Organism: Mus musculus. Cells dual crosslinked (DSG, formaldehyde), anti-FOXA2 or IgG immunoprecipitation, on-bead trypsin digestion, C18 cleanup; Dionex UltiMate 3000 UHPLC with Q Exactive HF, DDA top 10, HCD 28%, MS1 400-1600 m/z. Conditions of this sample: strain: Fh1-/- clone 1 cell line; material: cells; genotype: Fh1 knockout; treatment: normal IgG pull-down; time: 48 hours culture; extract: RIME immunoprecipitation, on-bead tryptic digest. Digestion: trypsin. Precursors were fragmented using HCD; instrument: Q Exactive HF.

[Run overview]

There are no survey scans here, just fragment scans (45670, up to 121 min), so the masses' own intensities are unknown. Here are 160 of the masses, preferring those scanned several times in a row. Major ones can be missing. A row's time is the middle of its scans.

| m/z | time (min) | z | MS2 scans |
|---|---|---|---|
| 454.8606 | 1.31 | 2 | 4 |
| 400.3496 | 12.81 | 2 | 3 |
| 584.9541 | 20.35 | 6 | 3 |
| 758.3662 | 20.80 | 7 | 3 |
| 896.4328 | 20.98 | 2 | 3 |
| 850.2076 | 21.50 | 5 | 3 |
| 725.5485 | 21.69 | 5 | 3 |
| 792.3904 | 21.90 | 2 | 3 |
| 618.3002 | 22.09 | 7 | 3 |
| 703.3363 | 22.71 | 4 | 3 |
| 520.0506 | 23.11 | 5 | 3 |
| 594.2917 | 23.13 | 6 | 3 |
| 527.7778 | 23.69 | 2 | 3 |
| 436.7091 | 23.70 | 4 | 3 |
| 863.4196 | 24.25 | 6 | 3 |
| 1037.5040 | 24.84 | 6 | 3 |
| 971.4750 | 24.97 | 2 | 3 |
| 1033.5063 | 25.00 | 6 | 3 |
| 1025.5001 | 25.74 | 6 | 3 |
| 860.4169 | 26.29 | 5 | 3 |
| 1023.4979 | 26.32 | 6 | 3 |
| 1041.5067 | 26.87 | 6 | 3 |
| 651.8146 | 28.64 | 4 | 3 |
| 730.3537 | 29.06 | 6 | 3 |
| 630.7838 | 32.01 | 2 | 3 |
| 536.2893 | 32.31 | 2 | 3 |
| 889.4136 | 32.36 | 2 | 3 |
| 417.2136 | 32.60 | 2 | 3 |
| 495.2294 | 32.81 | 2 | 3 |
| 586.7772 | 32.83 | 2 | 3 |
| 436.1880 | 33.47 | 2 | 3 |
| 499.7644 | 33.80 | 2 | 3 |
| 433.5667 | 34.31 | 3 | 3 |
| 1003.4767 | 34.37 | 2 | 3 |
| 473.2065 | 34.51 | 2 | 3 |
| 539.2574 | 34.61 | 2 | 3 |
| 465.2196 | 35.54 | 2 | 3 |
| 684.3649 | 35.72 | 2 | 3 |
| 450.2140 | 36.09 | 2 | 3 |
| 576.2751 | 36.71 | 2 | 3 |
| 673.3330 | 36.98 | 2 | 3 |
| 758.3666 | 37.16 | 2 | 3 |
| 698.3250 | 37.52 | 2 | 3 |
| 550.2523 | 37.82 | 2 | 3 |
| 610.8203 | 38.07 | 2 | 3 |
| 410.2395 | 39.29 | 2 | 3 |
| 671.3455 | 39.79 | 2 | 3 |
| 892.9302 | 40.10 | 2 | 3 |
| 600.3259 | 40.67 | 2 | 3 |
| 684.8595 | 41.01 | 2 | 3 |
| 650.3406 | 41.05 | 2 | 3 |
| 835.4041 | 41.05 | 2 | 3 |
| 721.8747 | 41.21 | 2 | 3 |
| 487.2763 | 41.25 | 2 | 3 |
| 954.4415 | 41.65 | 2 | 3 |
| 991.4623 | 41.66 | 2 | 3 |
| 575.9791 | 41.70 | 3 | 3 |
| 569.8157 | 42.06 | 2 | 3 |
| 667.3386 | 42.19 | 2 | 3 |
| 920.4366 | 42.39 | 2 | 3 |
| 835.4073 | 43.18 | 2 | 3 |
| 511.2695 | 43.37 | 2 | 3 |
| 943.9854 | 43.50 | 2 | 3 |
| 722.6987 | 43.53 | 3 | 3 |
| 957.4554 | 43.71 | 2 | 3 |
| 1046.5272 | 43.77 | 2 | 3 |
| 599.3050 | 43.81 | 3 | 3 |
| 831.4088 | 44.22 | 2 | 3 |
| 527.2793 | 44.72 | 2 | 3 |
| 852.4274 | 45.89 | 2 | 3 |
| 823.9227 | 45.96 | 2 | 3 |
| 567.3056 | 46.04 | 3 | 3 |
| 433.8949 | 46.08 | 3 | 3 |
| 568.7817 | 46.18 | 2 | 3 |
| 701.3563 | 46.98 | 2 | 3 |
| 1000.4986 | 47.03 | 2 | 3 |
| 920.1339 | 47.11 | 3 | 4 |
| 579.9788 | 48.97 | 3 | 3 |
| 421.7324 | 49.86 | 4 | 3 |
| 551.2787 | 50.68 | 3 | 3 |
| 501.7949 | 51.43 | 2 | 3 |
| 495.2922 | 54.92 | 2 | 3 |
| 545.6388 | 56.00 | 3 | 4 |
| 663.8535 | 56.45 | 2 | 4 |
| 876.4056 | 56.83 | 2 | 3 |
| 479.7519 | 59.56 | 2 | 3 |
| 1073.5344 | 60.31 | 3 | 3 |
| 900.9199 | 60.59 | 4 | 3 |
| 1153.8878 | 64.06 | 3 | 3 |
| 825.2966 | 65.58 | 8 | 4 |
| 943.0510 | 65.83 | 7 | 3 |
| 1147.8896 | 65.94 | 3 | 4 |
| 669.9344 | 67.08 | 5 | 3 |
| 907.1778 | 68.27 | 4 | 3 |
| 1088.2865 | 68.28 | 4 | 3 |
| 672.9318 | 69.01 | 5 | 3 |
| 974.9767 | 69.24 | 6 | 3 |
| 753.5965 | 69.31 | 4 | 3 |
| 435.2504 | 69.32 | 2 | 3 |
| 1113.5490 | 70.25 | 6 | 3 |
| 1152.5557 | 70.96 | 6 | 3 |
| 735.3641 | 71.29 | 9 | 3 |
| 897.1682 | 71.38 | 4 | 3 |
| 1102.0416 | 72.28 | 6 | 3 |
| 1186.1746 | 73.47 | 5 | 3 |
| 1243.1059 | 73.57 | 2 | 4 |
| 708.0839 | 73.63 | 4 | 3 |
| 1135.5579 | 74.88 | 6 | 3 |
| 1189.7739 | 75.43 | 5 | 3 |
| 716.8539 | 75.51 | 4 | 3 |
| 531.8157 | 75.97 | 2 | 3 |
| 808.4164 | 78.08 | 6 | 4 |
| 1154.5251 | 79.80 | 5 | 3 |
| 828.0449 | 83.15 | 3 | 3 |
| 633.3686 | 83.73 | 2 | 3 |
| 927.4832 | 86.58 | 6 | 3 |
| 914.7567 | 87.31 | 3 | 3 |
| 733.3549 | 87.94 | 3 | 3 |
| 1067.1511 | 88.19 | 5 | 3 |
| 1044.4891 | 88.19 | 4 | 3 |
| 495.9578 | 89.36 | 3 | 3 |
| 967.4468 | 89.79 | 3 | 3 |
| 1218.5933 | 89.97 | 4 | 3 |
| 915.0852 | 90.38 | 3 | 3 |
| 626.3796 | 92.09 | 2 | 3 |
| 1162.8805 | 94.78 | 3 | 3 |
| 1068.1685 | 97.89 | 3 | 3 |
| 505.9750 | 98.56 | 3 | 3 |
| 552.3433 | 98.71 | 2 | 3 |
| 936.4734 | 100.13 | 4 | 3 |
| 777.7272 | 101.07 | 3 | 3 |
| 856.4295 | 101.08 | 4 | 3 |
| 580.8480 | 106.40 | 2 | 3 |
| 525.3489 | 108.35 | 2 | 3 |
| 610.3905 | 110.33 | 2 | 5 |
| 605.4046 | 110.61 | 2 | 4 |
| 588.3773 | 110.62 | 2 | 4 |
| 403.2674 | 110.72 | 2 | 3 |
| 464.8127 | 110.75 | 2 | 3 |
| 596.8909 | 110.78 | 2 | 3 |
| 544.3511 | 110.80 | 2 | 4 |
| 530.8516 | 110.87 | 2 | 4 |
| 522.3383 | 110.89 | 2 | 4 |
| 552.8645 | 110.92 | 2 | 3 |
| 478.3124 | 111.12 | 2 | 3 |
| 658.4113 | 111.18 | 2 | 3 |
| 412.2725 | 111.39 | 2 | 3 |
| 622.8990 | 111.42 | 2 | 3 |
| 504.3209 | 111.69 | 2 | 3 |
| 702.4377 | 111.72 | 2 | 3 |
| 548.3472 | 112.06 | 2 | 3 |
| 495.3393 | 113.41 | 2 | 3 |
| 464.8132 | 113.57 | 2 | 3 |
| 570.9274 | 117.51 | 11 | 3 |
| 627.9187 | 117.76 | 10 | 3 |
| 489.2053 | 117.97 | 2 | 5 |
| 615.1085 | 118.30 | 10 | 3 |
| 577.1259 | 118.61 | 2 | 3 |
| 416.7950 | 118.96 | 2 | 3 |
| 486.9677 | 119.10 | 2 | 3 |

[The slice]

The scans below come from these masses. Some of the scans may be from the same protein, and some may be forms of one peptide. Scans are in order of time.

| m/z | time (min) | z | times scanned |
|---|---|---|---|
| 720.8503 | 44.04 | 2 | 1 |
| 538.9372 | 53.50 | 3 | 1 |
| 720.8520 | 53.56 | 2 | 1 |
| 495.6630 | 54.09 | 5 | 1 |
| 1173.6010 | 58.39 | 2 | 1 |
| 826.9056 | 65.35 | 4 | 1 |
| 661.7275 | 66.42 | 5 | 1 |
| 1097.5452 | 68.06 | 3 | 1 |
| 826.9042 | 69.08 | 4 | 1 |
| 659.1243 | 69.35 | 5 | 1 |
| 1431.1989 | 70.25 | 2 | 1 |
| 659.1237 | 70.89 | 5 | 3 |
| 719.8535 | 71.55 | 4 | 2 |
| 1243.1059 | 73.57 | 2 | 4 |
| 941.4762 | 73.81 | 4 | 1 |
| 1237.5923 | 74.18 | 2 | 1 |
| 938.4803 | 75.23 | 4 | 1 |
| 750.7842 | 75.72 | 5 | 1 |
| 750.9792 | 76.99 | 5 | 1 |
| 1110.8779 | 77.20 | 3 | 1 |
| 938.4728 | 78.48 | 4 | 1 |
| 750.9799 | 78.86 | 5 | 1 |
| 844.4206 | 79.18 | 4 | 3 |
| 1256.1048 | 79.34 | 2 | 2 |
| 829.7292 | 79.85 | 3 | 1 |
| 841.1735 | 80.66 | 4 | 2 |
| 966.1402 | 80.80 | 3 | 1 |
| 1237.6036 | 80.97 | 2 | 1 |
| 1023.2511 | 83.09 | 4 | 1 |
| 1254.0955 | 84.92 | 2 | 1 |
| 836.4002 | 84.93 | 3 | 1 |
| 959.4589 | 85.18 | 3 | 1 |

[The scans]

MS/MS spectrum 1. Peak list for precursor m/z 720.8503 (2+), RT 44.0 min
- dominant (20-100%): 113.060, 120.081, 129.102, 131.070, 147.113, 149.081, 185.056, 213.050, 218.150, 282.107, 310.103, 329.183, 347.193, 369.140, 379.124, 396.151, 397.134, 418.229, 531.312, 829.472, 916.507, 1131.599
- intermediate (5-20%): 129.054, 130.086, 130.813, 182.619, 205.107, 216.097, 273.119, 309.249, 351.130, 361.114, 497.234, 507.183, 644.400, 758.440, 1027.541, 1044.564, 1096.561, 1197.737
Peptide: D(-18.01)DPSQSANLLAEAK
Est. probability: 45%
Other contenders: DD(-18.01)PSQSANLLAEAK, 45%
Fragment annotation, taking the likeliest candidate: 916.507 -> y9, 282.107 -> a3, 129.102 -> y1-H2O, 310.103 -> b3, 418.229 -> y4, 379.124 -> b4-H2O, 218.150 -> y2, 531.312 -> y5, 329.183 -> y3-H2O, 147.113 -> y1, 397.134 -> b4, 369.140 -> a4, 347.193 -> y3, 829.472 -> y8, 1131.599 -> y11, 185.056 -> a2, 213.050 -> b2, 507.183 -> b5-H2O, 758.440 -> y7, 1044.564 -> y10, 644.400 -> y6, 273.119 -> internal SAN, 130.086 -> y1-NH3, 1027.541 -> y10-NH3, 216.097 -> internal SQ

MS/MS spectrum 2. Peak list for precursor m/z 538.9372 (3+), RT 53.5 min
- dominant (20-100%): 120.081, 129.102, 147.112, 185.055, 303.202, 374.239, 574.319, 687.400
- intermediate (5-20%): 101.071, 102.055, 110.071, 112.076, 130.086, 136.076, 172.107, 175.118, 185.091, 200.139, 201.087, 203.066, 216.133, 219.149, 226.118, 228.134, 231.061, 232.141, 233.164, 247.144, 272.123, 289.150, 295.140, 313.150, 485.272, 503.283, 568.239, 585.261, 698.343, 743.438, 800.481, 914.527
Peptide: DDPSQSANLLAEAK(+27.99)K
Est. probability: 90%
Fragment annotation: 129.102 -> y1-H2O, 574.319 -> y5, 374.239 -> y3, 303.202 -> y2, 687.400 -> y6, 147.112 -> y1, 503.283 -> y4, 585.261 -> internal PSQSAN, 130.086 -> y1-NH3, 101.071 -> immonium Q, 231.061 -> b2, 313.150 -> internal PSQ, 203.066 -> a2, 295.140 -> internal PSQ-H2O, 485.272 -> y4-H2O, 102.055 -> immonium E, 914.527 -> y8, 800.481 -> y7, 272.123 -> internal AEA

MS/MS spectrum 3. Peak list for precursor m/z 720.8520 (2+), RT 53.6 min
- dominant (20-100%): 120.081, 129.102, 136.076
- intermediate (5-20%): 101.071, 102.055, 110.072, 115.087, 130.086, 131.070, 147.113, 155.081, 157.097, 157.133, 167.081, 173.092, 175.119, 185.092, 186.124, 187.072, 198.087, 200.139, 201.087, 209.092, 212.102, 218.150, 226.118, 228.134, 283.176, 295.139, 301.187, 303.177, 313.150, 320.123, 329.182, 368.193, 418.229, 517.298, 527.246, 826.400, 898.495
Peptide: DDPSQS(-18.01)ANLLAEAK
Est. probability: 35%
Fragment annotation: 129.102 -> y1-H2O, 101.071 -> immonium Q, 898.495 -> y9, 147.113 -> y1, 218.150 -> y2, 200.139 -> y2-H2O, 130.086 -> y1-NH3, 102.055 -> immonium E, 418.229 -> y4, 329.182 -> y3-H2O

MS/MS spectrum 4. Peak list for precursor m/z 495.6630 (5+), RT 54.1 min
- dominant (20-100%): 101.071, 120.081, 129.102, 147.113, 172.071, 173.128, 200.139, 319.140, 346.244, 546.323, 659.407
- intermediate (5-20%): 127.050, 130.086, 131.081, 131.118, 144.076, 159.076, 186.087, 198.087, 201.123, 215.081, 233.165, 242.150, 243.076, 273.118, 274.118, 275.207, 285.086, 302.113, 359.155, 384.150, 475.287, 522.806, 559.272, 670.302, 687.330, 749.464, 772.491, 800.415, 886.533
Peptide: NGFIQSLKDDPSQSANLLAEAKK
Est. probability: 99%
Fragment annotation: 120.081 -> immonium F, 129.102 -> y1-H2O, 546.323 -> y5, 319.140 -> b3, 659.407 -> y6, 173.128 -> internal SL-CO, 200.139 -> internal AK, 101.071 -> immonium Q, 172.071 -> b2, 346.244 -> y3, 147.113 -> y1, 475.287 -> y4, 130.086 -> y1-NH3, 273.118 -> internal SAN, 131.081 -> internal SA-CO, 886.533 -> y8, 772.491 -> y7, 275.207 -> y2, 159.076 -> internal SA, 144.076 -> a2, 522.806 -> y10++, 186.087 -> internal AN, 359.155 -> internal KDD, 302.113 -> b3-NH3, 201.123 -> internal SL, 242.150 -> internal IQ

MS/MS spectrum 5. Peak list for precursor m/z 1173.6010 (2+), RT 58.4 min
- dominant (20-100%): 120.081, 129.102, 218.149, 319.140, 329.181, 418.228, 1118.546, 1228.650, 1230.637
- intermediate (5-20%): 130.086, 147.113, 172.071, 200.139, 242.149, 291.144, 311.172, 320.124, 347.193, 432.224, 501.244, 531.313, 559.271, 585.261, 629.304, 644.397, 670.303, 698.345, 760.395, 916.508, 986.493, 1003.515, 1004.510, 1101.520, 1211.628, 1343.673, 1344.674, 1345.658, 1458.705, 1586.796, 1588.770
Relative to scan 4, the neutral mass is about 128.09 Da lighter. Shared peaks include that scan's b2, b3 and y1. Shifted by that mass: scan 4's y3 to 218.149 (y2 here), y4 to 347.193 (y3 here), y5 to 418.228 (y4 here), y6 to 531.313 (y5 here), y7 to 644.397 (y6 here).
Peptide: NGFIQSLKDDPSQSANLLAEAK
Est. probability: 99%
Fragment annotation: 1228.650 -> y12, 319.140 -> b3, 1118.546 -> b10, 120.081 -> immonium F, 129.102 -> y1-H2O, 418.228 -> y4, 218.149 -> y2, 329.181 -> y3-H2O, 531.313 -> y5, 432.224 -> b4, 147.113 -> y1, 916.508 -> y9, 172.071 -> b2, 1458.705 -> y14, 347.193 -> y3, 1586.796 -> y15, 1101.520 -> b10-NH3, 1344.674 -> y13 13C, 242.149 -> internal IQ, 1003.515 -> b9, 291.144 -> a3, 629.304 -> b6-H2O, 1343.673 -> y13, 644.397 -> y6, 1588.770 -> b15, 200.139 -> y2-H2O, 1211.628 -> y12-NH3, 986.493 -> b9-NH3, 130.086 -> y1-NH3, 760.395 -> b7, 585.261 -> internal PSQSAN

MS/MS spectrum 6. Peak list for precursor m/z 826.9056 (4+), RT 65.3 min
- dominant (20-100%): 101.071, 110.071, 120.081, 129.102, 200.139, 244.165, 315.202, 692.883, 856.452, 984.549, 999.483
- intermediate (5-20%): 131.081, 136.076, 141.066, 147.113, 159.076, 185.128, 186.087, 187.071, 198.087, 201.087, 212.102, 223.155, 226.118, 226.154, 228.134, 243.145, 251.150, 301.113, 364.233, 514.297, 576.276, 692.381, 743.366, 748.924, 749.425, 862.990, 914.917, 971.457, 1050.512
Peptide: no peptide assigned

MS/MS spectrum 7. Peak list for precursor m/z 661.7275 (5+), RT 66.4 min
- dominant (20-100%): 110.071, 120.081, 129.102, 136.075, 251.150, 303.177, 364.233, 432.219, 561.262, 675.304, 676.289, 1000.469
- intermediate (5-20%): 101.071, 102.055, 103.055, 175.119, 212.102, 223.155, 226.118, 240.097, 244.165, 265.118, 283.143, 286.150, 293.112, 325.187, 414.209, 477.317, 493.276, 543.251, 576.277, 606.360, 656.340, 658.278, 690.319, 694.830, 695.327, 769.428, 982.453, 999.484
Peptide: ADNKFNKEQQNAFYEILHLPNLN(+0.98)EEQR at M+1
Est. probability: 45%
Other contenders: ADNKFNKEQQN(+0.98)AFYEILHLPNLNEEQR at M+1, 40%
Fragment annotation, taking the likeliest candidate: 120.081 -> immonium F, 136.075 -> immonium Y, 561.262 -> y4, 110.071 -> immonium H, 303.177 -> y2, 432.219 -> y3, 676.289 -> y5, 364.233 -> internal ILH, 251.150 -> internal LH, 1000.469 -> y8, 102.055 -> immonium E, 175.119 -> y1, 212.102 -> internal PN, 982.453 -> y8-H2O, 658.278 -> y5-H2O, 293.112 -> internal YE, 223.155 -> internal LH-CO, 543.251 -> y4-H2O, 493.276 -> internal EILH, 286.150 -> y2-NH3, 101.071 -> immonium Q, 695.327 -> b12++ 13C, 690.319 -> b6, 477.317 -> internal ILHL, 414.209 -> y3-H2O, 325.187 -> internal LPN, 576.277 -> b5, 265.118 -> internal YE-CO, 694.830 -> b12++

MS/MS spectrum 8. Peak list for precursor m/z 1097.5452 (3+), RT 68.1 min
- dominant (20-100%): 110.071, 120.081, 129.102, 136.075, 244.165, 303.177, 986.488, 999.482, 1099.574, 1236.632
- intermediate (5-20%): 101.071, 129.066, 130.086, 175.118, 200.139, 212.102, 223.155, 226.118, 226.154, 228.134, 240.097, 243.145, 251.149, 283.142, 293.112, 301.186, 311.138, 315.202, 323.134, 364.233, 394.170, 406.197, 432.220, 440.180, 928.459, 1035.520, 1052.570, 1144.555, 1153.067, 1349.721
Peptide: ADNKFNKEQQNAFYEILHLPNLTEEQR at M+1
Est. probability: 25%
Other contenders: ADN(+0.98)KFNKEQQNAFYEILHLPNLTEEQR, 15%; ADNKFNKEQQN(+0.98)AFYEILHLPNLTEEQR, 15%; ADNKFN(+0.98)KEQQNAFYEILHLPNLTEEQR, 15%
Fragment annotation, taking the likeliest candidate: 986.488 -> y8, 120.081 -> immonium F, 110.071 -> immonium H, 1099.574 -> y9, 1236.632 -> y10, 136.075 -> immonium Y, 303.177 -> y2, 251.149 -> internal LH, 293.112 -> internal YE, 223.155 -> internal LH-CO, 364.233 -> internal ILH, 228.134 -> internal NL, 101.071 -> immonium Q, 212.102 -> internal PN, 406.197 -> internal YEI, 432.220 -> y3, 200.139 -> internal NL-CO, 243.145 -> internal NK, 1349.721 -> y11, 1035.520 -> y17-NH3++, 311.138 -> internal FY, 440.180 -> internal FYE, 175.118 -> y1, 283.142 -> internal FY-CO

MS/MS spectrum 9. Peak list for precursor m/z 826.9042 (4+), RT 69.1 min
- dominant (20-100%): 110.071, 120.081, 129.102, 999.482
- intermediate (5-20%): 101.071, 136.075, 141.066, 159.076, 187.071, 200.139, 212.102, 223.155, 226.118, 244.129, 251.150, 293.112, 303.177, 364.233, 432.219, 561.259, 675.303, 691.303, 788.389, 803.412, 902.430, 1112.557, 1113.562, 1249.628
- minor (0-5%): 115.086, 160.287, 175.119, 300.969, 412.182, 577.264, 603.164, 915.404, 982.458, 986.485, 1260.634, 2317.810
Peptide: ADN(+0.98)KFNKEQQN(+0.98)AFYEILHLPNLNEEQR
Est. probability: 30%
Other contenders: ADN(+0.98)KFNKEQQNAFYEILHLPNLNEEQR at M+1, 25%; ADN(+0.98)KFNKEQ(+0.98)QNAFYEILHLPNLNEEQR, 10%; ADN(+0.98)KFNKEQQ(+0.98)NAFYEILHLPNLNEEQR, 10%
Fragment annotation, taking the likeliest candidate: 999.482 -> y8, 110.071 -> immonium H, 120.081 -> immonium F, 136.075 -> immonium Y, 303.177 -> y2, 1113.562 -> y9 13C, 212.102 -> internal PN, 1112.557 -> y9, 293.112 -> internal YE, 251.150 -> internal LH, 1249.628 -> y10, 364.233 -> internal ILH, 223.155 -> internal LH-CO, 187.071 -> b2, 561.259 -> y4, 675.303 -> y5, 902.430 -> y7, 788.389 -> y6, 101.071 -> immonium Q, 691.303 -> b6, 244.129 -> internal N(+0.98)K, 432.219 -> y3, 159.076 -> a2, 175.119 -> y1, 412.182 -> b4-H2O, 915.404 -> b15++, 982.458 -> y8-NH3, 577.264 -> b5

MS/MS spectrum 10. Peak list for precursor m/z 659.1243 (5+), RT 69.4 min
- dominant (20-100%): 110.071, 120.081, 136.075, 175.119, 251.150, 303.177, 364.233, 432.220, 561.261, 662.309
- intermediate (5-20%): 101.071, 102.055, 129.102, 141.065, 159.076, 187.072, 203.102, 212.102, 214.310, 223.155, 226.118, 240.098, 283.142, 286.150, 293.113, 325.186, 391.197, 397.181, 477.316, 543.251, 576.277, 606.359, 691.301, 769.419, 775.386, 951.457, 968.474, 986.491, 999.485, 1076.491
Peptide: ADNKFN(+0.98)KEQQN(+0.98)AFYEILHLPNLTEEQR
Est. probability: 30%
Other contenders: ADNKFN(+0.98)KEQQNAFYEILHLPNLTEEQR at M+1, 25%; ADNKFN(+0.98)KEQQ(+0.98)NAFYEILHLPNLTEEQR, 10%; ADN(+0.98)KFNKEQQN(+0.98)AFYEILHLPNLTEEQR, 10%
Fragment annotation, taking the likeliest candidate: 561.261 -> y4, 662.309 -> y5, 110.071 -> immonium H, 120.081 -> immonium F, 136.075 -> immonium Y, 303.177 -> y2, 432.220 -> y3, 251.150 -> internal LH, 364.233 -> internal ILH, 175.119 -> y1, 986.491 -> y8, 102.055 -> immonium E, 212.102 -> internal PN, 968.474 -> y8-H2O, 325.186 -> internal LPN, 286.150 -> y2-NH3, 223.155 -> internal LH-CO, 477.316 -> internal ILHL, 187.072 -> b2, 691.301 -> b6, 543.251 -> y4-H2O, 159.076 -> a2, 101.071 -> immonium Q, 1076.491 -> b9, 775.386 -> y6, 576.277 -> b5, 293.113 -> internal YE, 391.197 -> internal KFN(+0.98)

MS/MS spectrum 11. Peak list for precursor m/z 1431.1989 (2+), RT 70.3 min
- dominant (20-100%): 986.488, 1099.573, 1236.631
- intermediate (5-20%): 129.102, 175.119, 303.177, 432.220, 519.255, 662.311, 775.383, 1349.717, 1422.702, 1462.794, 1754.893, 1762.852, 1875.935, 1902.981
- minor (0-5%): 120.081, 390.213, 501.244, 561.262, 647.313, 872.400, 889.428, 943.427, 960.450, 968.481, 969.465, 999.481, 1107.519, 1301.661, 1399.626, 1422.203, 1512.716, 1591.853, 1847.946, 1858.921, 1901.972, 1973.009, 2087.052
Peptide: FNKEQQNAFYEILHLPNLTEEQR
Est. probability: 90%
Fragment annotation: 986.488 -> y8, 1099.573 -> y9, 1236.631 -> y10, 1349.717 -> y11, 303.177 -> y2, 1875.935 -> b15, 1762.852 -> b14, 1422.702 -> prec-NH3++, 1462.794 -> y12, 662.311 -> y5, 432.220 -> y3, 519.255 -> b4, 175.119 -> y1, 1754.893 -> y14, 1902.981 -> y15 13C, 1591.853 -> y13, 1399.626 -> b11, 1901.972 -> y15, 1512.716 -> b12, 120.081 -> immonium F, 969.465 -> y8-NH3, 647.313 -> b5, 501.244 -> b4-H2O, 561.262 -> y4, 1847.946 -> a15, 960.450 -> b8, 943.427 -> b8-NH3, 1422.203 -> prec-H2O++, 1858.921 -> b15-NH3, 1107.519 -> b9, 390.213 -> b3, 968.481 -> y8-H2O

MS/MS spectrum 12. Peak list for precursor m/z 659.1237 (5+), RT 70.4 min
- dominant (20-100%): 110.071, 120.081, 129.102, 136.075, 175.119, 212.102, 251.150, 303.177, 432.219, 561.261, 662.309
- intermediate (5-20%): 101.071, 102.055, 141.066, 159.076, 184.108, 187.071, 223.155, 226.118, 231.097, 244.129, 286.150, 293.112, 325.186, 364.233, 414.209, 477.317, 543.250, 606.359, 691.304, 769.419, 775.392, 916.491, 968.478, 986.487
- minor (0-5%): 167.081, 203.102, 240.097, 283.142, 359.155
Peptide: ADNKFN(+0.98)KEQQN(+0.98)AFYEILHLPNLTEEQR
Est. probability: 20%
Other contenders: ADN(+0.98)KFNKEQQN(+0.98)AFYEILHLPNLTEEQR, 20%; ADN(+0.98)KFNKEQQNAFYEILHLPNLTEEQR at M+1, 15%; ADNKFN(+0.98)KEQQ(+0.98)NAFYEILHLPNLTEEQR, 5%
Fragment annotation, taking the likeliest candidate: 561.261 -> y4, 662.309 -> y5, 110.071 -> immonium H, 432.219 -> y3, 136.075 -> immonium Y, 120.081 -> immonium F, 303.177 -> y2, 251.150 -> internal LH, 175.119 -> y1, 212.102 -> internal PN, 364.233 -> internal ILH, 102.055 -> immonium E, 986.487 -> y8, 968.478 -> y8-H2O, 223.155 -> internal LH-CO, 159.076 -> a2, 286.150 -> y2-NH3, 543.250 -> y4-H2O, 325.186 -> internal LPN, 244.129 -> internal N(+0.98)K, 414.209 -> y3-H2O, 775.392 -> y6, 184.108 -> internal PN-CO, 477.317 -> internal ILHL, 187.071 -> b2, 691.304 -> b6, 231.097 -> internal TE, 293.112 -> internal YE, 101.071 -> immonium Q, 203.102 -> internal TE-CO

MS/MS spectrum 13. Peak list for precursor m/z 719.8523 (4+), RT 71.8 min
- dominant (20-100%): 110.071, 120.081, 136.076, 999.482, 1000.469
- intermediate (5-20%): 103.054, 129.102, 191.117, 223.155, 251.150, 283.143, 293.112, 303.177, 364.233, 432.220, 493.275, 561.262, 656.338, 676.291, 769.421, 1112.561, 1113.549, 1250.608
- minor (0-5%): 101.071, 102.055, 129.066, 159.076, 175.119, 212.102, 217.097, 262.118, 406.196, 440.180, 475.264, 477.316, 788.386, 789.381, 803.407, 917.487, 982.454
Peptide: FNKEQQNAFYEILHLPNLN(+0.98)EEQR at M+1
Est. probability: 40%
Other contenders: FNKEQQN(+0.98)AFYEILHLPNLN(+0.98)EEQR, 25%; FNKEQQ(+0.98)NAFYEILHLPNLN(+0.98)EEQR, 10%; FNKEQ(+0.98)QNAFYEILHLPNLN(+0.98)EEQR, 10%
Fragment annotation, taking the likeliest candidate: 120.081 -> immonium F, 1000.469 -> y8, 110.071 -> immonium H, 136.076 -> immonium Y, 251.150 -> internal LH, 561.262 -> y4, 676.291 -> y5, 364.233 -> internal ILH, 293.112 -> internal YE, 303.177 -> y2, 1113.549 -> y9, 223.155 -> internal LH-CO, 1250.608 -> y10, 493.275 -> internal EILH, 432.220 -> y3, 102.055 -> immonium E, 101.071 -> immonium Q, 440.180 -> internal FYE, 262.118 -> b2, 982.454 -> y8-H2O, 803.407 -> y13++, 175.119 -> y1, 477.316 -> internal ILHL, 406.196 -> internal YEI, 212.102 -> internal PN

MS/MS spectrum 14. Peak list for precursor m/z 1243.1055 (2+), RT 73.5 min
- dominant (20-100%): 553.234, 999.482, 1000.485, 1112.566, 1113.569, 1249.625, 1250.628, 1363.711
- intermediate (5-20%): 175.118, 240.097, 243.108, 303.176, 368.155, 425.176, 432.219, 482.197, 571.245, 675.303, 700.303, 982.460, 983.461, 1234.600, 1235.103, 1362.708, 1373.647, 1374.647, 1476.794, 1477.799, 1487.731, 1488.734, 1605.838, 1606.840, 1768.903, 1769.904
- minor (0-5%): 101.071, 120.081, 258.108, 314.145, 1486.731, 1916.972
Peptide: EQQNAFYEILHLPNLNEEQR
Est. probability: 99%
Fragment annotation: 1000.485 -> y8 13C, 999.482 -> y8, 1113.569 -> y9 13C, 553.234 -> b5-H2O, 1112.566 -> y9, 1249.625 -> y10, 303.176 -> y2, 240.097 -> b2-H2O, 1362.708 -> y11, 175.118 -> y1, 571.245 -> b5, 675.303 -> y5, 432.219 -> y3, 983.461 -> y8-NH3 13C, 368.155 -> b3-H2O, 482.197 -> b4-H2O, 982.460 -> y8-NH3, 700.303 -> b6-H2O, 243.108 -> internal QN, 1373.647 -> b11, 1234.600 -> prec-NH3++, 258.108 -> b2, 314.145 -> internal QNA, 1486.731 -> b12, 101.071 -> immonium Q, 120.081 -> immonium F

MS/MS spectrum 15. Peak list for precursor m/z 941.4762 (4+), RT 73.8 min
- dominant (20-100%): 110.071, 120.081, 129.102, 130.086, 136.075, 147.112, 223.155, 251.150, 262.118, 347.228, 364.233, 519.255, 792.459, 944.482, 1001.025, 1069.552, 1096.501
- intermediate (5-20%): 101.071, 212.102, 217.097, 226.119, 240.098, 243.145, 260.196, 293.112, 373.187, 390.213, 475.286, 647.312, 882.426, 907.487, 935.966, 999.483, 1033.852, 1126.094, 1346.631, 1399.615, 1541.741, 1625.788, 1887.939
Peptide: FNKEQQNAFYEILHLPNLNEEQRN(+0.98)GFIQSLK
Est. probability: 90%
Fragment annotation: 129.102 -> y1-H2O, 110.071 -> immonium H, 944.482 -> y16++, 120.081 -> immonium F, 792.459 -> y7, 251.150 -> internal LH, 136.075 -> immonium Y, 147.112 -> y1, 519.255 -> b4, 223.155 -> internal LH-CO, 1069.552 -> y18++, 262.118 -> b2, 1001.025 -> y17++, 347.228 -> y3, 364.233 -> internal ILH, 130.086 -> y1-NH3, 212.102 -> internal PN, 1625.788 -> b13, 293.112 -> internal YE, 373.187 -> b3-NH3, 907.487 -> y8, 243.145 -> internal NK, 1399.615 -> b11, 475.286 -> y4, 1887.939 -> y16, 1126.094 -> y19++, 260.196 -> y2, 101.071 -> immonium Q, 647.312 -> b5, 935.966 -> y16-NH3++, 390.213 -> b3

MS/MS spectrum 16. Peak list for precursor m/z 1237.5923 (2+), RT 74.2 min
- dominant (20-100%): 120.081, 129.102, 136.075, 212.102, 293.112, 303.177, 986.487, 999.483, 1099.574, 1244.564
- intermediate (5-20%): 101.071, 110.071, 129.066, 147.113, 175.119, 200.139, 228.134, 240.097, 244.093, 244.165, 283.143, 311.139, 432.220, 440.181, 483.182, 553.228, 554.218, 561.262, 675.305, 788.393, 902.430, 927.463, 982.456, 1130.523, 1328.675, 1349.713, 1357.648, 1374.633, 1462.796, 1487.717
Peptide: EQQN(+0.98)AFYEILHLPNLTEEQR at M+1
Est. probability: 75%
Other contenders: EQQ(+0.98)NAFYEILHLPNLTEEQR at M+1, 15%
Fragment annotation, taking the likeliest candidate: 986.487 -> y8, 303.177 -> y2, 120.081 -> immonium F, 136.075 -> immonium Y, 1099.574 -> y9, 293.112 -> internal YE, 212.102 -> internal PN, 432.220 -> y3, 175.119 -> y1, 228.134 -> internal NL, 1349.713 -> y11, 283.143 -> internal FY-CO, 110.071 -> immonium H, 240.097 -> b2-H2O, 554.218 -> b5-H2O, 311.139 -> internal FY, 1374.633 -> b11, 101.071 -> immonium Q, 483.182 -> b4-H2O, 1487.717 -> b12, 561.262 -> y4, 440.181 -> internal FYE, 200.139 -> internal NL-CO, 1462.796 -> y12, 244.093 -> internal QN(+0.98)

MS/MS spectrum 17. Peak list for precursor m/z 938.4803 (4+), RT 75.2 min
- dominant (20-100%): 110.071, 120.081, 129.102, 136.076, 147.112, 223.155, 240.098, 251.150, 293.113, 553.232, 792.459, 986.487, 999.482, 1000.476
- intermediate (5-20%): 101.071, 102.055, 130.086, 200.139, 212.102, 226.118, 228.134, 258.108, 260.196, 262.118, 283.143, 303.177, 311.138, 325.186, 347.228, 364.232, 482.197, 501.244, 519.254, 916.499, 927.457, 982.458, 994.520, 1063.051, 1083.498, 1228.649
Peptide: FNKEQQN(+0.98)AFYEILHLPNLTEEQRN(+0.98)GFIQSLK
Est. probability: 35%
Other contenders: FNKEQQNAFYEILHLPNLTEEQ(+0.98)RNGFIQSLK at M+1, 20%; FNKEQQ(+0.98)NAFYEILHLPNLTEEQRN(+0.98)GFIQSLK, 15%; FNKEQ(+0.98)QNAFYEILHLPNLTEEQRN(+0.98)GFIQSLK, 10%
Fragment annotation, taking the likeliest candidate: 129.102 -> y1-H2O, 120.081 -> immonium F, 110.071 -> immonium H, 136.076 -> immonium Y, 792.459 -> y7, 251.150 -> internal LH, 147.112 -> y1, 293.113 -> internal YE, 223.155 -> internal LH-CO, 240.098 -> internal EQ-H2O, 101.071 -> immonium Q, 364.232 -> internal ILH, 519.254 -> b4, 130.086 -> y1-NH3, 212.102 -> internal PN, 994.520 -> y17++, 1063.051 -> y18++, 258.108 -> internal EQ, 283.143 -> internal FY-CO, 228.134 -> internal NL, 260.196 -> y2, 501.244 -> b4-H2O, 200.139 -> internal NL-CO, 347.228 -> y3, 102.055 -> immonium E, 311.138 -> internal FY, 262.118 -> b2, 325.186 -> internal LPN

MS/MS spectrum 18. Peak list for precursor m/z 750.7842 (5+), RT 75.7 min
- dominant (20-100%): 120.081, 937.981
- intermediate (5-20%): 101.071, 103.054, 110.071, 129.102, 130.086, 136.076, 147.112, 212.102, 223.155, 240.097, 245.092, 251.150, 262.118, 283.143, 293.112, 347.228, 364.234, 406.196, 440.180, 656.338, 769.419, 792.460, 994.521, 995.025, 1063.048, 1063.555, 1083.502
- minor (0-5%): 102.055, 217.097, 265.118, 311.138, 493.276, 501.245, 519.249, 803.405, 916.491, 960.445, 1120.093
Peptide: FNKEQQNAFYEILHLPNLTEEQRN(+0.98)GFIQSLK
Est. probability: 75%
Other contenders: FNKEQQNAFYEILHLPN(+0.98)LTEEQRNGFIQSLK, 5%
Fragment annotation, taking the likeliest candidate: 120.081 -> immonium F, 937.981 -> y16++, 110.071 -> immonium H, 136.076 -> immonium Y, 792.460 -> y7, 129.102 -> y1-H2O, 251.150 -> internal LH, 293.112 -> internal YE, 364.234 -> internal ILH, 1063.555 -> y18++ 13C, 262.118 -> b2, 212.102 -> internal PN, 995.025 -> y17++ 13C, 147.112 -> y1, 347.228 -> y3, 406.196 -> internal YEI, 223.155 -> internal LH-CO, 101.071 -> immonium Q, 440.180 -> internal FYE, 994.521 -> y17++, 130.086 -> y1-NH3, 283.143 -> internal FY-CO, 1063.048 -> y18++, 245.092 -> b2-NH3, 311.138 -> internal FY, 960.445 -> b8, 102.055 -> immonium E, 501.245 -> b4-H2O, 265.118 -> internal YE-CO, 493.276 -> internal EILH

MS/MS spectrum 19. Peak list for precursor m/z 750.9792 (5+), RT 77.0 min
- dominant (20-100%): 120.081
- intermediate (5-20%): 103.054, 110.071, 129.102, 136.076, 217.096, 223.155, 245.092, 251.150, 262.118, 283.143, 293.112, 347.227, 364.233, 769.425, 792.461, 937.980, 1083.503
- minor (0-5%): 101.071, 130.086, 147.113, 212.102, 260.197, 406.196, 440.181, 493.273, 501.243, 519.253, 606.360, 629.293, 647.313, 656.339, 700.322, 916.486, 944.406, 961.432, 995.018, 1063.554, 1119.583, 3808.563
Peptide: FNKEQQN(+0.98)AFYEILHLPNLTEEQRN(+0.98)GFIQSLK
Est. probability: 45%
Other contenders: FNKEQQ(+0.98)NAFYEILHLPNLTEEQRN(+0.98)GFIQSLK, 35%
Fragment annotation, taking the likeliest candidate: 120.081 -> immonium F, 937.980 -> y16++, 136.076 -> immonium Y, 110.071 -> immonium H, 129.102 -> y1-H2O, 251.150 -> internal LH, 792.461 -> y7, 364.233 -> internal ILH, 293.112 -> internal YE, 262.118 -> b2, 347.227 -> y3, 223.155 -> internal LH-CO, 245.092 -> b2-NH3, 101.071 -> immonium Q, 961.432 -> b8, 440.181 -> internal FYE, 147.113 -> y1, 501.243 -> b4-H2O, 647.313 -> b5, 519.253 -> b4, 212.102 -> internal PN, 130.086 -> y1-NH3, 406.196 -> internal YEI, 629.293 -> b5-H2O, 493.273 -> internal EILH, 1119.583 -> y19++, 260.197 -> y2, 944.406 -> b8-NH3

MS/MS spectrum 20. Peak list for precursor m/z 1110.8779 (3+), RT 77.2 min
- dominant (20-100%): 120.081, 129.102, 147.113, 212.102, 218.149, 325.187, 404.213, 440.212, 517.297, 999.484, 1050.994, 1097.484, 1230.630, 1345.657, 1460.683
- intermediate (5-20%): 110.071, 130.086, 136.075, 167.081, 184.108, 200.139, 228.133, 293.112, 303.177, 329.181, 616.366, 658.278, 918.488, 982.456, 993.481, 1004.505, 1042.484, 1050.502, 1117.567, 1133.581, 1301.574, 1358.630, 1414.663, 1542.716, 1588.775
Peptide: (+27.99)-ADNKFNKEQQNAFYEILHLPNLNEEQR
Est. probability: 15%
Other contenders: ADNK(+27.99)FNKEQQNAFYEILHLPNLNEEQR, 10%; ADNKFNK(+27.99)EQQNAFYEILHLPNLNEEQR, 10%
Fragment annotation, taking the likeliest candidate: 999.484 -> y8, 120.081 -> immonium F, 136.075 -> immonium Y, 982.456 -> y8-NH3, 303.177 -> y2, 658.278 -> y5-NH3, 110.071 -> immonium H

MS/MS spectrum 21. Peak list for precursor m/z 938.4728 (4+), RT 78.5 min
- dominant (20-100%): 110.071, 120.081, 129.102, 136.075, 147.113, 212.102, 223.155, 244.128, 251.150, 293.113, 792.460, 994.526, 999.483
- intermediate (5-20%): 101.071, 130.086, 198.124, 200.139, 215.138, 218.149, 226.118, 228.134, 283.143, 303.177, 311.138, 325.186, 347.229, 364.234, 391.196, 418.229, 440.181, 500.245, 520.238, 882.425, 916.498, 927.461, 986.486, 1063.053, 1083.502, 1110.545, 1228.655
Peptide: FN(+0.98)KEQQNAFYEILHLPNLTEEQRN(+0.98)GFIQSLK
Est. probability: 50%
Fragment annotation: 129.102 -> y1-H2O, 120.081 -> immonium F, 110.071 -> immonium H, 136.075 -> immonium Y, 792.460 -> y7, 251.150 -> internal LH, 147.113 -> y1, 212.102 -> internal PN, 293.113 -> internal YE, 244.128 -> internal N(+0.98)K, 223.155 -> internal LH-CO, 994.526 -> y17++, 391.196 -> b3, 130.086 -> y1-NH3, 364.234 -> internal ILH, 347.229 -> y3, 101.071 -> immonium Q, 1063.053 -> y18++, 325.186 -> internal LPN, 228.134 -> internal NL, 440.181 -> internal FYE, 520.238 -> b4, 283.143 -> internal FY-CO, 215.138 -> internal LT, 882.425 -> b14++, 311.138 -> internal FY, 200.139 -> internal NL-CO

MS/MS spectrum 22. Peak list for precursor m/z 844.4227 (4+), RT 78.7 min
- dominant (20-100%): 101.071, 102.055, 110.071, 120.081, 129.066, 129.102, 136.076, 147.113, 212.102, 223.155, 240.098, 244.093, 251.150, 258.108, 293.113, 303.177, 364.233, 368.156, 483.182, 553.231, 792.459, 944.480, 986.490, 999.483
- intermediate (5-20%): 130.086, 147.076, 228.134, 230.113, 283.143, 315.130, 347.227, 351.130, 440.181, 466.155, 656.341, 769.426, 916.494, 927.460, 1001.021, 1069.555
Peptide: EQQNAFYEILHLPNLNEEQRN(+0.98)GFIQSLK at M+1
Est. probability: 65%
Other contenders: EQQN(+0.98)AFYEILHLPNLNEEQRN(+0.98)GFIQSLK, 15%
Fragment annotation, taking the likeliest candidate: 240.098 -> b2-H2O, 120.081 -> immonium F, 110.071 -> immonium H, 129.102 -> y1-H2O, 136.076 -> immonium Y, 101.071 -> immonium Q, 944.480 -> y16++, 212.102 -> internal PN, 251.150 -> internal LH, 792.459 -> y7, 368.156 -> b3-H2O, 483.182 -> b4-NH3, 364.233 -> internal ILH, 293.113 -> internal YE, 553.231 -> b5-H2O, 244.093 -> internal NE, 258.108 -> b2, 147.113 -> y1, 223.155 -> internal LH-CO, 102.055 -> a1, 230.113 -> a2, 440.181 -> internal FYE, 1001.021 -> y17++, 347.227 -> y3, 130.086 -> y1-NH3, 1069.555 -> y18++, 228.134 -> internal NL

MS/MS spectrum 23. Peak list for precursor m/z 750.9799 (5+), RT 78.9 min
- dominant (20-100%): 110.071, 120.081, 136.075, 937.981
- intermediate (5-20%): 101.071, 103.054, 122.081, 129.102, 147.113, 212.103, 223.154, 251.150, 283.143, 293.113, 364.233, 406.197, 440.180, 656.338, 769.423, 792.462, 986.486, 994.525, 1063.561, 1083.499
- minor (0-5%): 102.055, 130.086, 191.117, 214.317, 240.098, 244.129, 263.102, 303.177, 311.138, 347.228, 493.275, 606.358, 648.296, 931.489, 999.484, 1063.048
Peptide: FN(+0.98)KEQQNAFYEILHLPNLTEEQRN(+0.98)GFIQSLK
Est. probability: 75%
Other contenders: FN(+0.98)KEQQNAFYEILHLPN(+0.98)LTEEQRNGFIQSLK, 5%
Fragment annotation, taking the likeliest candidate: 120.081 -> immonium F, 937.981 -> y16++, 110.071 -> immonium H, 136.075 -> immonium Y, 129.102 -> y1-H2O, 792.462 -> y7, 251.150 -> internal LH, 293.113 -> internal YE, 364.233 -> internal ILH, 147.113 -> y1, 223.154 -> internal LH-CO, 212.103 -> internal PN, 101.071 -> immonium Q, 994.525 -> y17++, 283.143 -> internal FY-CO, 406.197 -> internal YEI, 440.180 -> internal FYE, 347.228 -> y3, 130.086 -> y1-NH3, 1063.048 -> y18++, 244.129 -> internal N(+0.98)K, 648.296 -> b5, 263.102 -> b2, 493.275 -> internal EILH, 102.055 -> immonium E, 311.138 -> internal FY

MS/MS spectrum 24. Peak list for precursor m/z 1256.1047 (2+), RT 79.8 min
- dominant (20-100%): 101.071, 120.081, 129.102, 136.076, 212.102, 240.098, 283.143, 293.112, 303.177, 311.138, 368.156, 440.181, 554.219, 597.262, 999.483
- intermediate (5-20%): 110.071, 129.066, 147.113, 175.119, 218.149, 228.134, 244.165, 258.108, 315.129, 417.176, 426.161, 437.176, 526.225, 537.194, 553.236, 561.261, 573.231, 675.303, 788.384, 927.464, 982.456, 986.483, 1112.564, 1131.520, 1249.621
Peptide: unidentified

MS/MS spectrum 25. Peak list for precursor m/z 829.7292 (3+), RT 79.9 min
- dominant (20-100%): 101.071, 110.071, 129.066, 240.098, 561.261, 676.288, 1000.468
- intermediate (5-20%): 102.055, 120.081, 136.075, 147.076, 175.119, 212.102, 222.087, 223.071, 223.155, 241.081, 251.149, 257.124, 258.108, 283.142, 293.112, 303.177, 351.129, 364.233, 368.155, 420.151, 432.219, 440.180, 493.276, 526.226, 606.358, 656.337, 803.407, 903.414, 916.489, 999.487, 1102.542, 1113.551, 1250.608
Relative to scan 14, the neutral mass is about 1.97 Da heavier. The peaks in common include that scan's b2, y1, y2 and y3.
Peptide: EQQN(+0.98)AFYEILHLPNLN(+0.98)EEQR
Est. probability: 70%
Other contenders: EQQNAFYEILHLPNLN(+0.98)EEQR at M+1, 25%
Fragment annotation, taking the likeliest candidate: 1000.468 -> y8, 240.098 -> b2-H2O, 561.261 -> y4, 110.071 -> immonium H, 101.071 -> immonium Q, 676.288 -> y5, 1113.551 -> y9, 368.155 -> b3-H2O, 1250.608 -> y10, 120.081 -> immonium F, 212.102 -> internal PN, 303.177 -> y2, 251.149 -> internal LH, 440.180 -> internal FYE, 102.055 -> a1, 364.233 -> internal ILH, 258.108 -> b2, 293.112 -> internal YE, 223.155 -> internal LH-CO, 241.081 -> b2-NH3, 136.075 -> immonium Y, 175.119 -> y1, 432.219 -> y3, 903.414 -> y7, 493.276 -> internal EILH, 257.124 -> internal QQ, 803.407 -> y13++

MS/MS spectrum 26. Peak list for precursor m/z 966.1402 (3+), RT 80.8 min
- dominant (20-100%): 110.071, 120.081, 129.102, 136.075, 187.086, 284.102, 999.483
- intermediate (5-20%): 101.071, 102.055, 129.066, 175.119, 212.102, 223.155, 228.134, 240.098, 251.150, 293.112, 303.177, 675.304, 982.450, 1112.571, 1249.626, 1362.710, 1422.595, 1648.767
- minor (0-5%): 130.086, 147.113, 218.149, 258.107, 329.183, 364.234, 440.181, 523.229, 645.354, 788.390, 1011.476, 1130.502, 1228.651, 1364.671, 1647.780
Peptide: FNKEQQNAFYEILHLPNLNEEQR and a sodium ion in place of a proton (+21.982 Da), position not fixed by the fragments
Est. probability: 40%
Fragment annotation: 999.483 -> y8, 110.071 -> immonium H, 120.081 -> immonium F, 136.075 -> immonium Y, 1112.571 -> y9, 303.177 -> y2, 212.102 -> internal PN, 293.112 -> internal YE, 251.150 -> internal LH, 1249.626 -> y10, 675.304 -> y5, 240.098 -> internal EQ-H2O, 223.155 -> internal LH-CO, 101.071 -> immonium Q, 102.055 -> immonium E, 1362.710 -> y11, 175.119 -> y1, 228.134 -> internal NL, 258.107 -> internal EQ, 364.234 -> internal ILH, 788.390 -> y6, 523.229 -> b4-H2O, 440.181 -> internal FYE, 1647.780 -> b13

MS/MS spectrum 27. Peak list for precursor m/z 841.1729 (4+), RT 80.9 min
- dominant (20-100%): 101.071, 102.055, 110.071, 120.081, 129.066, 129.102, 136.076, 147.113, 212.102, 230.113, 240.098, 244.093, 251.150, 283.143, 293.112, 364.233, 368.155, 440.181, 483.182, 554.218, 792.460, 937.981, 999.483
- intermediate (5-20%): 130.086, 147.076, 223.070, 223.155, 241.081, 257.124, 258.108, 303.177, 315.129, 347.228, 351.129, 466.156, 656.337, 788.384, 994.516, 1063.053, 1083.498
Peptide: EQQN(+0.98)AFYEILHLPNLTEEQRN(+0.98)GFIQSLK
Est. probability: 65%
Other contenders: EQQNAFYEILHLPNLTEEQRN(+0.98)GFIQSLK at M+1, 5%; EQQN(+0.98)AFYEILHLPN(+0.98)LTEEQRNGFIQSLK, 5%
Fragment annotation, taking the likeliest candidate: 120.081 -> immonium F, 240.098 -> b2-H2O, 792.460 -> y7, 136.076 -> immonium Y, 212.102 -> internal PN, 110.071 -> immonium H, 251.150 -> internal LH, 129.102 -> y1-H2O, 937.981 -> y16++, 101.071 -> immonium Q, 483.182 -> b4-H2O, 293.112 -> internal YE, 230.113 -> a2, 244.093 -> internal QN(+0.98), 364.233 -> internal ILH, 147.113 -> y1, 368.155 -> b3-H2O, 554.218 -> b5-H2O, 102.055 -> a1, 440.181 -> internal FYE, 130.086 -> y1-NH3, 258.108 -> b2, 347.228 -> y3, 223.155 -> internal LH-CO, 241.081 -> b2-NH3, 1063.053 -> y18++, 315.129 -> internal QN(+0.98)A, 994.516 -> y17++, 257.124 -> internal QQ

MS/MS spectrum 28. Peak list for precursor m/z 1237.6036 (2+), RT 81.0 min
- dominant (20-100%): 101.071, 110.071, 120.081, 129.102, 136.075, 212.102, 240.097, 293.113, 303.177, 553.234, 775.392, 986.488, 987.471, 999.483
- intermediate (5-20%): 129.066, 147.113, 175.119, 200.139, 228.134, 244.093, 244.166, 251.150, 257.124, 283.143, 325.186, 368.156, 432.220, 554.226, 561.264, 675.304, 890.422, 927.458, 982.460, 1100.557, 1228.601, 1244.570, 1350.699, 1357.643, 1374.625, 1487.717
Peptide: EQQNAFYEILHLPN(+0.98)LTEEQR at M+1
Est. probability: 30%
Other contenders: EQQN(+0.98)AFYEILHLPN(+0.98)LTEEQR, 25%
Fragment annotation, taking the likeliest candidate: 987.471 -> y8, 120.081 -> immonium F, 775.392 -> y6, 303.177 -> y2, 136.075 -> immonium Y, 240.097 -> b2-H2O, 293.113 -> internal YE, 553.234 -> b5-H2O, 110.071 -> immonium H, 101.071 -> immonium Q, 175.119 -> y1, 890.422 -> y7, 1100.557 -> y9, 432.220 -> y3, 1350.699 -> y11, 561.264 -> y4, 368.156 -> b3-H2O, 251.150 -> internal LH, 257.124 -> internal QQ

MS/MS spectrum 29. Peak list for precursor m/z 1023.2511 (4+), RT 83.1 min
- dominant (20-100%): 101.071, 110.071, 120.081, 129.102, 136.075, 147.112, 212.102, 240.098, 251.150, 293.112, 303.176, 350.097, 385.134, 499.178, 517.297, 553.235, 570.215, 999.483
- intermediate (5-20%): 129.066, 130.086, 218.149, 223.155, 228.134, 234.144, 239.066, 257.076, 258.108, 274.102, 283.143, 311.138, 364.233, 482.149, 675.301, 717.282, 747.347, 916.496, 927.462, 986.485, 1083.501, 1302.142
Peptide: EQQNAFYEILHLPN(+0.98)LTEEQRN(+0.98)GFIQSLKDDPSVSK
Est. probability: 20%
Other contenders: EQQNAFYEILHLPNLTEEQRNGFIQ(+0.98)SLKDDPSVSK at M+1, 10%; EQQNAFYEILHLPNLTEEQ(+0.98)RN(+0.98)GFIQSLKDDPSVSK, 10%; EQQNAFYEILHLPNLTEEQRN(+0.98)GFIQ(+0.98)SLKDDPSVSK, 5%
Fragment annotation, taking the likeliest candidate: 517.297 -> y5, 129.102 -> y1-H2O, 120.081 -> immonium F, 136.075 -> immonium Y, 110.071 -> immonium H, 240.098 -> b2-H2O, 553.235 -> b5-H2O, 101.071 -> immonium Q, 147.112 -> y1, 364.233 -> internal ILH, 234.144 -> y2, 747.347 -> y7, 258.108 -> b2, 130.086 -> y1-NH3

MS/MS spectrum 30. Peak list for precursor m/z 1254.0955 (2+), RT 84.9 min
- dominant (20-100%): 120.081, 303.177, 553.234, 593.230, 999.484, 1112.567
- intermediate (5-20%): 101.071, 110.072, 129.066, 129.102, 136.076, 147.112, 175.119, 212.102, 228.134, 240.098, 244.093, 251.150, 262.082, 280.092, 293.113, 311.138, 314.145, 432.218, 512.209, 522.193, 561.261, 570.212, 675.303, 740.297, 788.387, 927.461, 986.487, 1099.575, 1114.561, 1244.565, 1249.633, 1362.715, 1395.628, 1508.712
Relative to scan 14, this peptide measures about 21.98 Da heavier. Recurring here: that scan's y1, y2, y3, y5, y8, y9, y10 and y11. Moved by the same mass: that scan's b2 to 280.092, b5 to 593.230, b11 to 1395.628, b12 to 1508.712.
Peptide: EQQNAFYEILHLPNLNEEQR and a sodium ion in place of a proton (+21.982 Da), position not fixed by the fragments
Est. probability: 90%
Fragment annotation: 999.484 -> y8, 303.177 -> y2, 593.230 -> b5, 120.081 -> immonium F, 1112.567 -> y9, 262.082 -> b2-H2O, 1249.633 -> y10, 280.092 -> b2, 136.076 -> immonium Y, 212.102 -> internal PN, 788.387 -> y6, 1362.715 -> y11, 101.071 -> immonium Q, 175.119 -> y1, 740.297 -> b6, 293.113 -> internal YE, 110.072 -> immonium H, 244.093 -> internal NE, 432.218 -> y3, 228.134 -> internal NL, 675.303 -> y5, 1395.628 -> b11, 561.261 -> y4, 522.193 -> b4, 1508.712 -> b12, 314.145 -> internal QNA, 311.138 -> internal FY, 1114.561 -> y18++, 251.150 -> internal LH

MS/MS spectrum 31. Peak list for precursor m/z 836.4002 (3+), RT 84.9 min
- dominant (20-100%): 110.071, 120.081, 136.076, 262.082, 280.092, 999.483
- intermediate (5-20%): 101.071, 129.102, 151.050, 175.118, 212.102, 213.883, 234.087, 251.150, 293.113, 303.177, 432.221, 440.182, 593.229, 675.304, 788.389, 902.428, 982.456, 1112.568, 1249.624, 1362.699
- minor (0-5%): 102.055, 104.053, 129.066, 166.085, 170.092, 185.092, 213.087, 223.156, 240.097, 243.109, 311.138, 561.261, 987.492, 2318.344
The same neutral mass as scan 30, at another charge and at about the same time. Shared peaks include scan 30's y3, y4, y5, y6, y8, y9, y10 and y11.
Peptide: EQQNAFYEILHLPNLNEEQR with a sodium ion in place of a proton (+21.982 Da) (unlocalised)
Est. probability: 90%
Fragment annotation: 262.082 -> b2-H2O, 999.483 -> y8, 280.092 -> b2, 120.081 -> immonium F, 136.076 -> immonium Y, 110.071 -> immonium H, 303.177 -> y2, 1112.568 -> y9, 1249.624 -> y10, 293.113 -> internal YE, 212.102 -> internal PN, 675.304 -> y5, 788.389 -> y6, 251.150 -> internal LH, 902.428 -> y7, 175.118 -> y1, 982.456 -> y8-NH3, 593.229 -> b5, 101.071 -> immonium Q, 432.221 -> y3, 1362.699 -> y11, 440.182 -> internal FYE, 311.138 -> internal FY, 561.261 -> y4, 243.109 -> internal QN, 223.156 -> internal LH-CO, 102.055 -> immonium E

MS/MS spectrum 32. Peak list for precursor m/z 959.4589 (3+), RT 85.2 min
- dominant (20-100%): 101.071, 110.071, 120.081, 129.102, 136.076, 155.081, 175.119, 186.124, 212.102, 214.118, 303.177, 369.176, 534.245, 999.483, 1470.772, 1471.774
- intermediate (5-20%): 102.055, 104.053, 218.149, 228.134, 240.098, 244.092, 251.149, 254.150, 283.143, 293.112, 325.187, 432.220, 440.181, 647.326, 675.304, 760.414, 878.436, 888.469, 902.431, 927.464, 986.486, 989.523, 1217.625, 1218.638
Peptide: FN(+0.98)KEQQN(+0.98)AFYEILHLPNLNEEQR
Est. probability: 30%
Other contenders: FN(+0.98)KEQQ(+0.98)NAFYEILHLPNLNEEQR, 10%; FN(+0.98)KEQ(+0.98)QNAFYEILHLPNLNEEQR, 10%; FNKEQQN(+0.98)AFYEILHLPNLNEEQR at M+1, 10%
Fragment annotation, taking the likeliest candidate: 999.483 -> y8, 120.081 -> immonium F, 136.076 -> immonium Y, 110.071 -> immonium H, 303.177 -> y2, 175.119 -> y1, 101.071 -> immonium Q, 440.181 -> internal FYE, 675.304 -> y5, 325.187 -> internal LPN, 102.055 -> immonium E, 432.220 -> y3, 902.431 -> y7

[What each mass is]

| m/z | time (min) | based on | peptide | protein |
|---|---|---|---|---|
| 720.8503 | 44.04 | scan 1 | D(-18.01)DPSQSANLLAEAK (site uncertain) | spa of Staphylococcus aureus, a contaminant |
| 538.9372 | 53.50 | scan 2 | DDPSQSANLLAEAK(+27.99)K | spa of Staphylococcus aureus, a contaminant |
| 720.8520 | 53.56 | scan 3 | DDPSQS(-18.01)ANLLAEAK (only a guess) | spa of Staphylococcus aureus, a contaminant, if the peptide is right |
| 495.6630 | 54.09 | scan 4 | NGFIQSLKDDPSQSANLLAEAKK | spa of Staphylococcus aureus, a contaminant |
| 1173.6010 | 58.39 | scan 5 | NGFIQSLKDDPSQSANLLAEAK | spa of Staphylococcus aureus, a contaminant |
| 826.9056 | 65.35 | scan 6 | no label | - |
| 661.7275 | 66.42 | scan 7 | ADNKFNKEQQNAFYEILHLPNLN(+0.98)EEQR at M+1 (uncertain) | spa of Staphylococcus aureus, a contaminant |
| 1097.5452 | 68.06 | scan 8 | ADNKFNKEQQNAFYEILHLPNLTEEQR at M+1 (only a guess) | spa of Staphylococcus aureus, a contaminant, if the peptide is right |
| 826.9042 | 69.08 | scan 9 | ADN(+0.98)KFNKEQQN(+0.98)AFYEILHLPNLNEEQR (only a guess) | spa of Staphylococcus aureus, a contaminant, if the peptide is right |
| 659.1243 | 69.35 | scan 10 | ADNKFN(+0.98)KEQQN(+0.98)AFYEILHLPNLTEEQR (only a guess) | spa of Staphylococcus aureus, a contaminant, if the peptide is right |
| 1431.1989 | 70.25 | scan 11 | FNKEQQNAFYEILHLPNLTEEQR | spa of Staphylococcus aureus, a contaminant |
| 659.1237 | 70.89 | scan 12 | ADNKFN(+0.98)KEQQN(+0.98)AFYEILHLPNLTEEQR (only a guess) | spa of Staphylococcus aureus, a contaminant, if the peptide is right |
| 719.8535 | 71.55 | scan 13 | FNKEQQNAFYEILHLPNLN(+0.98)EEQR at M+1 (modification uncertain) | spa of Staphylococcus aureus, a contaminant |
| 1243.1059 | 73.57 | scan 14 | EQQNAFYEILHLPNLNEEQR | spa of Staphylococcus aureus, a contaminant |
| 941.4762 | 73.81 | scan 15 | FNKEQQNAFYEILHLPNLNEEQRN(+0.98)GFIQSLK | spa of Staphylococcus aureus, a contaminant |
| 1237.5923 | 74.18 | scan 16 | EQQN(+0.98)AFYEILHLPNLTEEQR at M+1 (uncertain) | spa of Staphylococcus aureus, a contaminant |
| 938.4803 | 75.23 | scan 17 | FNKEQQN(+0.98)AFYEILHLPNLTEEQRN(+0.98)GFIQSLK (only a guess) | spa of Staphylococcus aureus, a contaminant, if the peptide is right |
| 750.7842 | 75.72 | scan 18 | FNKEQQNAFYEILHLPNLTEEQRN(+0.98)GFIQSLK (uncertain) | spa of Staphylococcus aureus, a contaminant, if the peptide is right |
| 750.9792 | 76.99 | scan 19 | FNKEQQN(+0.98)AFYEILHLPNLTEEQRN(+0.98)GFIQSLK (only a guess) | spa of Staphylococcus aureus, a contaminant, if the peptide is right |
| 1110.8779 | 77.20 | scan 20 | (+27.99)-ADNKFNKEQQNAFYEILHLPNLNEEQR (only a guess) | spa of Staphylococcus aureus, a contaminant, if the peptide is right |
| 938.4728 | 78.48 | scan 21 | FN(+0.98)KEQQNAFYEILHLPNLTEEQRN(+0.98)GFIQSLK (only a guess) | spa of Staphylococcus aureus, a contaminant, if the peptide is right |
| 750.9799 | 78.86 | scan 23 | FN(+0.98)KEQQNAFYEILHLPNLTEEQRN(+0.98)GFIQSLK (uncertain) | spa of Staphylococcus aureus, a contaminant, if the peptide is right |
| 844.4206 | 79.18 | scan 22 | EQQNAFYEILHLPNLNEEQRN(+0.98)GFIQSLK at M+1 (uncertain) | spa of Staphylococcus aureus, a contaminant, if the peptide is right |
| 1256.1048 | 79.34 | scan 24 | no label | - |
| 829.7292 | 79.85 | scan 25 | EQQN(+0.98)AFYEILHLPNLN(+0.98)EEQR (modification uncertain) | spa of Staphylococcus aureus, a contaminant |
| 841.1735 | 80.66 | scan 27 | EQQN(+0.98)AFYEILHLPNLTEEQRN(+0.98)GFIQSLK (uncertain) | spa of Staphylococcus aureus, a contaminant, if the peptide is right |
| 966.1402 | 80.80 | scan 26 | FNKEQQNAFYEILHLPNLNEEQR with a sodium ion in place of a proton (+21.982 Da); the site is not settled (only a guess) | spa of Staphylococcus aureus, a contaminant, if the peptide is right |
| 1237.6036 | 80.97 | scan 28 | EQQNAFYEILHLPN(+0.98)LTEEQR at M+1 (only a guess) | spa of Staphylococcus aureus, a contaminant, if the peptide is right |
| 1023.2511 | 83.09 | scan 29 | EQQNAFYEILHLPN(+0.98)LTEEQRN(+0.98)GFIQSLKDDPSVSK (only a guess) | spa of Staphylococcus aureus, a contaminant, if the peptide is right |
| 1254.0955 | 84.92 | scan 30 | EQQNAFYEILHLPNLNEEQR + a sodium ion in place of a proton (+21.982 Da) (site open) | spa of Staphylococcus aureus, a contaminant |
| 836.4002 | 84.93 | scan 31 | EQQNAFYEILHLPNLNEEQR, carrying a sodium ion in place of a proton (+21.982 Da) at an undetermined site | spa of Staphylococcus aureus, a contaminant |
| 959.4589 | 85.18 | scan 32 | FN(+0.98)KEQQN(+0.98)AFYEILHLPNLNEEQR (only a guess) | spa of Staphylococcus aureus, a contaminant, if the peptide is right |

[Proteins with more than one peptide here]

- Scans 1, 2, 4, 5, 7, 11, 13, 14, 15, 16, 25, 30 and 31: 10 peptides of Immunoglobulin G-binding protein A (spa, P38507, Staphylococcus aureus), a common contaminant. These scans cover residues 181-203, 212-246 and 274-296 of its 508 residues. Scans 3, 8, 9, 10, 12, 17, 18, 19, 20, 21, 22, 23, 26, 27, 28, 29 and 32 may belong here too.